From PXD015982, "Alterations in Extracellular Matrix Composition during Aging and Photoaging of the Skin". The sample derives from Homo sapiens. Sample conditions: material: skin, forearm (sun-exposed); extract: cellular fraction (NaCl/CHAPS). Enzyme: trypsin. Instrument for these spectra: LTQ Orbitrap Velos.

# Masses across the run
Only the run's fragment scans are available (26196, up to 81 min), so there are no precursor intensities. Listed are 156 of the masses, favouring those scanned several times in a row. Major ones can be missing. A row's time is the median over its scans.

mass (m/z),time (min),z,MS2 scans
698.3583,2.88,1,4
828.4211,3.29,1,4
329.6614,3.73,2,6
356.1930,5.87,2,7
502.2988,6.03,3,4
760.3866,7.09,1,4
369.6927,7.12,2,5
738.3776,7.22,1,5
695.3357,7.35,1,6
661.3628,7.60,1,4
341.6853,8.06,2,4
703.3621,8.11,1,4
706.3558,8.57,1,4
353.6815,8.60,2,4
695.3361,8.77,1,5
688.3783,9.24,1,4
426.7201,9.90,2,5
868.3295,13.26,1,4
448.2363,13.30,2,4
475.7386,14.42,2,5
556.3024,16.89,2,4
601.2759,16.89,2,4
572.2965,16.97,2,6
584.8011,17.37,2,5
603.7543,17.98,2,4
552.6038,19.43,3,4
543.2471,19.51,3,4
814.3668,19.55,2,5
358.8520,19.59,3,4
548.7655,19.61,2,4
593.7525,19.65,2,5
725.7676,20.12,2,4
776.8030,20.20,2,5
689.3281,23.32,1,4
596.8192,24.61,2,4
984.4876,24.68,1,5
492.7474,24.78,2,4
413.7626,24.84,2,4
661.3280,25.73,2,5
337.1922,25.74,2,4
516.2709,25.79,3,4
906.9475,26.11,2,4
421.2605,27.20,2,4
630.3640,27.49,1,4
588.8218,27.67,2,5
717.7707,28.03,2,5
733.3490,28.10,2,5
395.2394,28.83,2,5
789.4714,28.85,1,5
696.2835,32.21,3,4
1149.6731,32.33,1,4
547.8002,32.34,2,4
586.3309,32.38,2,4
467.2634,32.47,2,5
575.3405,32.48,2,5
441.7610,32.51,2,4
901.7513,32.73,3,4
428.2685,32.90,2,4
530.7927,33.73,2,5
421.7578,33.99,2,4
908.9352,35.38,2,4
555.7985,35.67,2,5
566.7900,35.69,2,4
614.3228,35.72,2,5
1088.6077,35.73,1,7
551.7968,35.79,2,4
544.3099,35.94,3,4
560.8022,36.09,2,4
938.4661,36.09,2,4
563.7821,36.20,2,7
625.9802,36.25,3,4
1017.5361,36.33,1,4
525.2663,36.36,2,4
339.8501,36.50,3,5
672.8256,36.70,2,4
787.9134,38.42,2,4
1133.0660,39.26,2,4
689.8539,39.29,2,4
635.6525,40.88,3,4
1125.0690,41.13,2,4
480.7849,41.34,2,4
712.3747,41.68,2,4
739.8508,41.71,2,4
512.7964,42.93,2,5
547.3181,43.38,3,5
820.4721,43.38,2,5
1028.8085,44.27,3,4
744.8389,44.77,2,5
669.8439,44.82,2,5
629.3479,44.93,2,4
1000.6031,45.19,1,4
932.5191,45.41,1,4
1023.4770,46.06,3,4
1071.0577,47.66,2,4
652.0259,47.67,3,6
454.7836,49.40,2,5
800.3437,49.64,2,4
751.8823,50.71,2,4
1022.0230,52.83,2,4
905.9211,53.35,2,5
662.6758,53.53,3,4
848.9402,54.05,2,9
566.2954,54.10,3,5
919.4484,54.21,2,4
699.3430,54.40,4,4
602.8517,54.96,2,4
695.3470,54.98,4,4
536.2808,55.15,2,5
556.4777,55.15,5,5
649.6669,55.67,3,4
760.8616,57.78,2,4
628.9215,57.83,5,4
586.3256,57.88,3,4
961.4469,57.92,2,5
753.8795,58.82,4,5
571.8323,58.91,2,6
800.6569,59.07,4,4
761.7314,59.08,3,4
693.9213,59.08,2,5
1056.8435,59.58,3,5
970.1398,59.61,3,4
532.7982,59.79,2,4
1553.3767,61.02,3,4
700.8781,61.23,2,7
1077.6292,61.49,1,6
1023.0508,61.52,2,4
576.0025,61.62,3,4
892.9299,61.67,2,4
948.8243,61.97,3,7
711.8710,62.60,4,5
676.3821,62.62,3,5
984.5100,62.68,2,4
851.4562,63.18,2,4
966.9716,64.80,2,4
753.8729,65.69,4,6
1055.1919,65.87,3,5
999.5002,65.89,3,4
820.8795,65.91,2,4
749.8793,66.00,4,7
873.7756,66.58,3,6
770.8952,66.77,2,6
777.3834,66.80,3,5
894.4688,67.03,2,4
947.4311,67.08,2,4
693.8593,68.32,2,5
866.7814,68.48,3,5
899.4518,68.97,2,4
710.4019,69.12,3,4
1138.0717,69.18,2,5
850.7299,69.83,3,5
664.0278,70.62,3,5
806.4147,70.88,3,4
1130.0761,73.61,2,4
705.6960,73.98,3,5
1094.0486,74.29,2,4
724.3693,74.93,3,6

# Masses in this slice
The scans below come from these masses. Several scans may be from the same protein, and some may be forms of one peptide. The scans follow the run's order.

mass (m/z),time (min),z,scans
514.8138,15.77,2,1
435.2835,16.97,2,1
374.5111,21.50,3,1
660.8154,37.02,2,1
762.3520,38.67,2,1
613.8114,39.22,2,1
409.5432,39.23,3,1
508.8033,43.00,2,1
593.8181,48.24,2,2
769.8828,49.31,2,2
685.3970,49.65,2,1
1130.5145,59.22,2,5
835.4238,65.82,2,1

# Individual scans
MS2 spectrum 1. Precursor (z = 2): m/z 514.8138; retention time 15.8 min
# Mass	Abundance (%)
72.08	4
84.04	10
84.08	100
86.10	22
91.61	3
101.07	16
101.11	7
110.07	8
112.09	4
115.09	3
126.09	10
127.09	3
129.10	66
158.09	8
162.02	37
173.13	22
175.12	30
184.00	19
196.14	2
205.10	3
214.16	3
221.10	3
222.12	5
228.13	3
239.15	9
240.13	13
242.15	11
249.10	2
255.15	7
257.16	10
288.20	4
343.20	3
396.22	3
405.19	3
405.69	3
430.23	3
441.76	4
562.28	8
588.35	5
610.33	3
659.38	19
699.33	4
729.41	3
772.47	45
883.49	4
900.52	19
Putative peptide: none found

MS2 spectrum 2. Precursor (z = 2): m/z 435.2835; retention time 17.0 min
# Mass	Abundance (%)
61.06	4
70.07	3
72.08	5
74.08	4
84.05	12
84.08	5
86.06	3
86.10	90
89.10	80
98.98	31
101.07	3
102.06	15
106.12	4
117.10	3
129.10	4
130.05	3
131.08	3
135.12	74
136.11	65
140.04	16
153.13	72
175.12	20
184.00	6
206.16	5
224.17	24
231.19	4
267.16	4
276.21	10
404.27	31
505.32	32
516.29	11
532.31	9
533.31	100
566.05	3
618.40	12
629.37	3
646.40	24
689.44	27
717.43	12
Putative peptide: EQR(+6.02)ILAK(+6.02)
Reliability: fairly confident, 95%
Protein: Fibrous sheath-interacting protein 2 (FSIP2, Q5CZC0)
Annotated peaks: 153.13 y1, 224.17 y2, 533.31 b4, 267.16 b4²⁺, 646.40 b5, 717.43 b6, 135.12 y1-H2O, 136.11 y1-NH3, 206.16 y2-H2O, 516.29 b4-NH3, 629.37 b5-NH3, 102.06 a1, 505.32 a4, 618.40 a5, 689.44 a6, 276.21 internal-R(+6.02)I, 404.27 internal-QR(+6.02)I, 84.05 imm(E-H2O), 86.10 imm(L/I), 101.07 imm(Q)

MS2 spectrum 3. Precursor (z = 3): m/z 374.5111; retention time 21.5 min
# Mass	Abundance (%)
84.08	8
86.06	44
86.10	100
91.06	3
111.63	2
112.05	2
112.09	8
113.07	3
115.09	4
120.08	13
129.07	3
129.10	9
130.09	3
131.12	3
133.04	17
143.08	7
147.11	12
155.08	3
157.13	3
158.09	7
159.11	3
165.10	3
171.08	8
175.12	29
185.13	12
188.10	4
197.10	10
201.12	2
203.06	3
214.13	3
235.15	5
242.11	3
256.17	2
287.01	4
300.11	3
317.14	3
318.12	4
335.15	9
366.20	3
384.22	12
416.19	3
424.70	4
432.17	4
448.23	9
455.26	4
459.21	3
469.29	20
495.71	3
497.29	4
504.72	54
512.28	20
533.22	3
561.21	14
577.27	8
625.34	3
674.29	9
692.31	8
Putative peptide: LC(+57.02)RDELC(+57.02)R
Reliability: confident, 99%
Protein: Complement C3 (C3, P01024)
Annotated peaks: 175.12 y1, 335.15 y2, 448.23 y3, 577.27 y4, 692.31 y5, 424.70 y6²⁺, 504.72 y7²⁺, 674.29 b5, 158.09 y1-NH3, 317.14 y2-H2O, 318.12 y2-NH3, 416.19 y6-NH3²⁺, 495.71 y7-H2O²⁺, 432.17 internal-C(+57.02)RD, 561.21 internal-C(+57.02)RDE, 86.10 imm(L/I), 112.09 imm(R-NH3), 133.04 imm(C(cam))

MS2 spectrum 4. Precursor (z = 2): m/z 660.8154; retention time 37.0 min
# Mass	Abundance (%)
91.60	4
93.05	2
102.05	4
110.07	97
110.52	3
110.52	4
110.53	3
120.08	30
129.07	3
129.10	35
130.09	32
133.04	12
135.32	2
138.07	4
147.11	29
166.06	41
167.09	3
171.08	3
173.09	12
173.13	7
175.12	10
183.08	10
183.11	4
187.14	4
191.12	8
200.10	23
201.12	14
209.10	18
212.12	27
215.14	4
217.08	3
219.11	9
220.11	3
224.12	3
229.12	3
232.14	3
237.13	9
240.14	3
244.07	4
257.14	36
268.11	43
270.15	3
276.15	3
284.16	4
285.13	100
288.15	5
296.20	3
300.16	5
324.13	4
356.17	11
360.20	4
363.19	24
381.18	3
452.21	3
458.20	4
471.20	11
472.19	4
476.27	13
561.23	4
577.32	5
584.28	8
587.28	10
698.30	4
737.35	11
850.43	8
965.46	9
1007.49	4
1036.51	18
Putative peptide: FHADIC(+57.02)TLSEK
Reliability: confident, 99%
Protein: Albumin (ALB, P02768)
Annotated peaks: 147.11 y1, 276.15 y2, 363.19 y3, 476.27 y4, 577.32 y5, 737.35 y6, 850.43 y7, 965.46 y8, 1036.51 y9, 587.28 y10²⁺, 285.13 b2, 356.17 b3, 471.20 b4, 584.28 b5, 129.10 y1-H2O, 130.09 y1-NH3, 257.14 a2, 173.13 internal-LS-CO, 183.11 internal-LS-H2O, 187.14 internal-TL-CO, 201.12 internal-LS, 209.10 internal-HA, 215.14 internal-TL, 217.08 internal-SE, 229.12 internal-DI, 300.16 internal-ADI, 324.13 internal-HAD, 102.05 imm(E), 110.07 imm(H), 120.08 imm(F), 133.04 imm(C(cam))

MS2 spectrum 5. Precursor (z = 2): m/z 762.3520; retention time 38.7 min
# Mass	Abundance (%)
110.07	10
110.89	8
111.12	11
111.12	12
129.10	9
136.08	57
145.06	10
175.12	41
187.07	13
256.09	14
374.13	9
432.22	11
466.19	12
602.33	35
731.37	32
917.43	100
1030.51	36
Putative peptide: GSEGYLGEEGIAGER
Reliability: confident, 99%
Protein: Collagen alpha-6(VI) chain (COL6A6, A6NMZ7)
Annotated peaks: 175.12 y1, 432.22 y4, 602.33 y6, 731.37 y7, 917.43 y9, 1030.51 y10, 145.06 b2, 256.09 b3-H2O, 187.07 internal-EG, 136.08 imm(Y)

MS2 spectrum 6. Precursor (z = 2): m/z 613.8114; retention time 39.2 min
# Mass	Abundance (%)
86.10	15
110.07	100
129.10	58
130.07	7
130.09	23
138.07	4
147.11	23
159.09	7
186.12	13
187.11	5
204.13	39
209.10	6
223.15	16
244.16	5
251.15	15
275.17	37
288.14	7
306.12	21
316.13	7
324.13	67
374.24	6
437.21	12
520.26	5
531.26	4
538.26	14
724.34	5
Putative peptide: DAHLTWEVAGK
Reliability: confident, 99%
Protein: Immunoglobulin delta heavy chain (P0DOX3) (or a close relative)
Annotated peaks: 147.11 y1, 204.13 y2, 275.17 y3, 374.24 y4, 324.13 b3, 437.21 b4, 538.26 b5, 724.34 b6, 129.10 y1-H2O, 130.09 y1-NH3, 186.12 y2-H2O, 187.11 y2-NH3, 306.12 b3-H2O, 520.26 b5-H2O, 209.10 internal-AH, 223.15 internal-HL-CO, 251.15 internal-HL, 288.14 internal-TW, 316.13 internal-WE, 86.10 imm(L/I), 110.07 imm(H), 159.09 imm(W)

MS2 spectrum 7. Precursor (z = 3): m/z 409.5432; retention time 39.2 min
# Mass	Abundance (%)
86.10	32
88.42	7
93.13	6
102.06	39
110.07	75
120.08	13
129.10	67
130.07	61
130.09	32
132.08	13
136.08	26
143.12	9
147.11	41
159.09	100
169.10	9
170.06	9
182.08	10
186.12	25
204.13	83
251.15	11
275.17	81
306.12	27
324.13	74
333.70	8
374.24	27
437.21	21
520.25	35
Same neutral mass as scan 6, at another charge and at about the same time. Recurring here: that scan's b3, b4, y1, y2, y3 and y4.
Putative peptide: DAHLTWEVAGK
Reliability: confident, 99%
Protein: Immunoglobulin delta heavy chain (P0DOX3) (or a close relative)
Annotated peaks: 147.11 y1, 204.13 y2, 275.17 y3, 374.24 y4, 324.13 b3, 437.21 b4, 129.10 y1-H2O, 130.09 y1-NH3, 186.12 y2-H2O, 306.12 b3-H2O, 520.25 b5-H2O, 251.15 internal-HL, 86.10 imm(L/I), 102.06 imm(E), 110.07 imm(H), 159.09 imm(W)

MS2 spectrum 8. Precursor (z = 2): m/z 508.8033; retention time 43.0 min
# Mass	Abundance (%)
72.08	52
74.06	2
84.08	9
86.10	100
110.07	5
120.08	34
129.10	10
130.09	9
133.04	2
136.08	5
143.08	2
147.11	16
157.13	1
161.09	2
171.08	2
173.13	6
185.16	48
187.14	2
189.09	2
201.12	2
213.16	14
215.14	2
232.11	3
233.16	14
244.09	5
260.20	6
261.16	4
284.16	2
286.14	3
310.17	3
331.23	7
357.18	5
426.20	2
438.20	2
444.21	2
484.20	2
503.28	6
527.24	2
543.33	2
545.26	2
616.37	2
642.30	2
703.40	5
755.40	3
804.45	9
Putative peptide: VLTSLGDAIK
Reliability: confident, 99%
Protein: Hemoglobin subunit gamma-2 (HBG2, P69892) (or a close relative)
Annotated peaks: 147.11 y1, 260.20 y2, 331.23 y3, 503.28 y5, 616.37 y6, 703.40 y7, 804.45 y8, 213.16 b2, 129.10 y1-H2O, 130.09 y1-NH3, 185.16 a2, 161.09 internal-TS-CO, 171.08 internal-TS-H2O, 173.13 internal-SL-CO, 187.14 internal-LT-CO, 189.09 internal-TS, 201.12 internal-SL, 215.14 internal-LT, 244.09 internal-GDA, 286.14 internal-LGD, 357.18 internal-LGDA, 72.08 imm(V), 74.06 imm(T), 84.08 imm(K-NH3), 86.10 imm(L/I)

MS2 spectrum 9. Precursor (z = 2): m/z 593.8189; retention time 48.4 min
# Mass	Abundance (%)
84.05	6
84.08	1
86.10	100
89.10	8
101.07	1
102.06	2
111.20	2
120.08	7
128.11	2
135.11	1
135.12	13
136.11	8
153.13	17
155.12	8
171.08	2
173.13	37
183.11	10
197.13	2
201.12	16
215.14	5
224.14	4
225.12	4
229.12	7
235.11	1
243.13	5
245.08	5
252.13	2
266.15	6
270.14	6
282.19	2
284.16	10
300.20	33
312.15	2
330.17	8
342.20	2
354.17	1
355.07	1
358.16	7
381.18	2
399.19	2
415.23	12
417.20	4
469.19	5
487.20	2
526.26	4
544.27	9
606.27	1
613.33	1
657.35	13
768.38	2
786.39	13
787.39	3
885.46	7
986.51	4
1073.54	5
Putative peptide: ISTVELEDFK(+6.02)
Reliability: confident, 99%
Protein: Asporin (ASPN, Q9BXN1)
Annotated peaks: 153.13 y1, 300.20 y2, 415.23 y3, 544.27 y4, 657.35 y5, 786.39 y6, 885.46 y7, 986.51 y8, 1073.54 y9, 201.12 b2, 135.12 y1-H2O, 136.11 y1-NH3, 282.19 y2-H2O, 526.26 y4-H2O, 768.38 y6-H2O, 183.11 b2-H2O, 284.16 b3-H2O, 173.13 a2, 215.14 internal-EL-CO, 225.12 internal-EL-H2O, 229.12 internal-VE, 243.13 internal-EL, 245.08 internal-ED, 312.15 internal-TVE-H2O, 330.17 internal-TVE, 342.20 internal-VEL, 358.16 internal-LED, 417.20 internal-STVE, 487.20 internal-ELED, 84.05 imm(E-H2O), 86.10 imm(L/I), 102.06 imm(E), 120.08 imm(F)

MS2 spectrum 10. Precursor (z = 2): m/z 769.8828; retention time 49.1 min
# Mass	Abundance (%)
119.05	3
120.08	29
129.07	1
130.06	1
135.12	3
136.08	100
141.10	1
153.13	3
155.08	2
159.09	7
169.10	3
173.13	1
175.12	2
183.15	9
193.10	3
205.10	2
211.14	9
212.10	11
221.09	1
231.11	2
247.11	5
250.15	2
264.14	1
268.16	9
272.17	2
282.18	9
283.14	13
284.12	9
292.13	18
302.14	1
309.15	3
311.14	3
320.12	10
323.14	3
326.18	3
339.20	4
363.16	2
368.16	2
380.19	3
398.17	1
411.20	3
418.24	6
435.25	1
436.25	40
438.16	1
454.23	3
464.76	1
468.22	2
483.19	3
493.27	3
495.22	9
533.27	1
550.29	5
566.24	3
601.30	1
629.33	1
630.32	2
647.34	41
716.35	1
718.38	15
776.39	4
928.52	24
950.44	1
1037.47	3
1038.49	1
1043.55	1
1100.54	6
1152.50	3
Putative peptide: AGYFGDPLAPNPADK(+6.02)
Reliability: confident, 99%
Protein: Laminin subunit gamma-2 (LAMC2, Q13753)
Annotated peaks: 153.13 y1, 268.16 y2, 339.20 y3, 436.25 y4, 550.29 y5, 647.34 y6, 718.38 y7, 928.52 y9, 464.76 y9²⁺, 1043.55 y10, 129.07 b2, 292.13 b3, 135.12 y1-H2O, 250.15 y2-H2O, 418.24 y4-H2O, 533.27 y5-NH3, 629.33 y6-H2O, 630.32 y6-NH3, 264.14 a3, 141.10 internal-AP-CO, 169.10 internal-AP, 183.15 internal-PL-CO, 193.10 internal-GY-CO, 205.10 internal-FG, 211.14 internal-PL, 212.10 internal-PN, 221.09 internal-GY, 282.18 internal-PLA, 283.14 internal-YF-CO, 284.12 internal-PAD, 309.15 internal-PNP, 311.14 internal-YF, 320.12 internal-FGD, 368.16 internal-GYF, 380.19 internal-APNP, 398.17 internal-NPAD, 483.19 internal-YFGD, 493.27 internal-PLAPN, 495.22 internal-PNPAD, 120.08 imm(F), 136.08 imm(Y)

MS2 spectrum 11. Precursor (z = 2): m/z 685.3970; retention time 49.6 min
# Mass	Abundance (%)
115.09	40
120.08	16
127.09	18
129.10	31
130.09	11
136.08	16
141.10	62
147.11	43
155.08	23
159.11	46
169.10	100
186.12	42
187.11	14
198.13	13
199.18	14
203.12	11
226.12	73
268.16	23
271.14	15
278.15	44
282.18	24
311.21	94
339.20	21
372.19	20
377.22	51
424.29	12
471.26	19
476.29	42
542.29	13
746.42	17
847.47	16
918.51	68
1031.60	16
Putative peptide: LGPALATGNVVVMK
Reliability: confident, 99%
Protein: Aldehyde dehydrogenase, mitochondrial (ALDH2, P05091)
Annotated peaks: 147.11 y1, 278.15 y2, 377.22 y3, 476.29 y4, 746.42 y7, 847.47 y8, 918.51 y9, 1031.60 y10, 268.16 b3, 339.20 b4, 129.10 y1-H2O, 130.09 y1-NH3, 311.21 a4, 226.12 internal-GPA, 271.14 internal-GNV, 282.18 internal-PAL, 372.19 internal-TGNV

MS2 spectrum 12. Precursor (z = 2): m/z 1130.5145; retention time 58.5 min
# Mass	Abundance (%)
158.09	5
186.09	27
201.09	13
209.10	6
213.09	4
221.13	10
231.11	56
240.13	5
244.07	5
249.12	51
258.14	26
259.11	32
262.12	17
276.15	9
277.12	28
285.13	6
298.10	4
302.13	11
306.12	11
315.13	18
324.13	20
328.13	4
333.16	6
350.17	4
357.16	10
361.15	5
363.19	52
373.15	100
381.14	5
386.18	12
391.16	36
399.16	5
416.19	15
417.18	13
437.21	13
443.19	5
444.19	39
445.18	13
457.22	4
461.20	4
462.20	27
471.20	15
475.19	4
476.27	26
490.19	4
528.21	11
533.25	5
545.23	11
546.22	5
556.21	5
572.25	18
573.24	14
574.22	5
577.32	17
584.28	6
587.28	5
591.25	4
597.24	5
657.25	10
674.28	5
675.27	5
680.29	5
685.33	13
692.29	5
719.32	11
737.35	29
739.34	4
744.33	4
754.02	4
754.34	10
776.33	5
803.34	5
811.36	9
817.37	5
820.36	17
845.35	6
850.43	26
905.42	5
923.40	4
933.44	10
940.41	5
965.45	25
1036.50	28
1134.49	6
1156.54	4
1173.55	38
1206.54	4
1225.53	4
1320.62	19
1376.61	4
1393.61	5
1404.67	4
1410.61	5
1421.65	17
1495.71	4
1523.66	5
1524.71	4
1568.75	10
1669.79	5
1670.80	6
Compared with scan 4, the neutral mass is about 939.40 Da heavier. Recurring here: scan 4's y3, y4, y5, y6, y7, y8, y9 and y10²⁺. Shifted by that mass: scan 4's b4 to 1410.61 (b12 here), b5 to 1523.66 (b13 here).
Putative peptide: EFNAETFTFHADIC(+57.02)TLSEK
Reliability: confident, 99%
Protein: Albumin (ALB, P02768)
Annotated peaks: 276.15 y2, 363.19 y3, 476.27 y4, 577.32 y5, 737.35 y6, 850.43 y7, 965.45 y8, 1036.50 y9, 1173.55 y10, 587.28 y10²⁺, 1320.62 y11, 1421.65 y12, 1568.75 y13, 1669.79 y14, 277.12 b2, 391.16 b3, 462.20 b4, 591.25 b5, 692.29 b6, 940.41 b8, 1410.61 b12, 1523.66 b13, 258.14 y2-H2O, 1156.54 y10-NH3, 1404.67 y12-NH3, 259.11 b2-H2O, 373.15 b3-H2O, 444.19 b4-H2O, 445.18 b4-NH3, 573.24 b5-H2O, 574.22 b5-NH3, 674.28 b6-H2O, 675.27 b6-NH3, 1206.54 b10-H2O, 249.12 a2, 158.09 internal-NA-CO, 186.09 internal-NA, 201.09 internal-AE, 209.10 internal-HA, 262.12 internal-FN, 285.13 internal-FH, 302.13 internal-AET, 315.13 internal-NAE, 324.13 internal-HAD, 333.16 internal-FNA, 350.17 internal-TFT, 386.18 internal-TFH, 437.21 internal-HADI, 457.22 internal-TFHA, 471.20 internal-FHAD, 533.25 internal-FTFH, 1670.80 y14 isotope

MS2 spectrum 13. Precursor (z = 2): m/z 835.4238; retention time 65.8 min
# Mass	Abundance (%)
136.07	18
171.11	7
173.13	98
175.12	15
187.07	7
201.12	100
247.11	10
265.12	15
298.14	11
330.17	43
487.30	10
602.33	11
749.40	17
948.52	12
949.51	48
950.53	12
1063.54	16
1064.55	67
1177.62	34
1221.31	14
Putative peptide: SLEYLDLSFN(+0.98)QIAR
Reliability: fairly confident, 95%
Protein: Lumican (LUM, P51884)
Annotated peaks: 175.12 y1, 487.30 y4, 602.33 y5, 749.40 y6, 949.51 y8, 1064.55 y9, 1177.62 y10, 201.12 b2, 330.17 b3, 173.13 a2, 136.07 imm(Y)

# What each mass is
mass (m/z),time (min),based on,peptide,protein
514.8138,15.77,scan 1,not assigned,-
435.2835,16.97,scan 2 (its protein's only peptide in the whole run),EQR(+6.02)ILAK(+6.02),FSIP2 (rests on one peptide)
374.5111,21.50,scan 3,LC(+57.02)RDELC(+57.02)R,C3
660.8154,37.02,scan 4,FHADIC(+57.02)TLSEK,ALB
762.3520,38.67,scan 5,GSEGYLGEEGIAGER,COL6A6
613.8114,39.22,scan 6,DAHLTWEVAGK,Immunoglobulin delta heavy chain (P0DOX3) (or a close relative)
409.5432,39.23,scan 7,DAHLTWEVAGK,Immunoglobulin delta heavy chain (P0DOX3) (or a close relative)
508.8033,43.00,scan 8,VLTSLGDAIK,HBG2 (or a close relative)
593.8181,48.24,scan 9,ISTVELEDFK(+6.02),ASPN
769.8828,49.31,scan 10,AGYFGDPLAPNPADK(+6.02),LAMC2
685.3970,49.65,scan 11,LGPALATGNVVVMK,ALDH2
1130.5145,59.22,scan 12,EFNAETFTFHADIC(+57.02)TLSEK,ALB
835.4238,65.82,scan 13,SLEYLDLSFN(+0.98)QIAR,LUM

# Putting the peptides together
- Scans 4 and 12: 2 peptides of Albumin (ALB, P02768). These scans cover residues 525-543 of its 609 residues.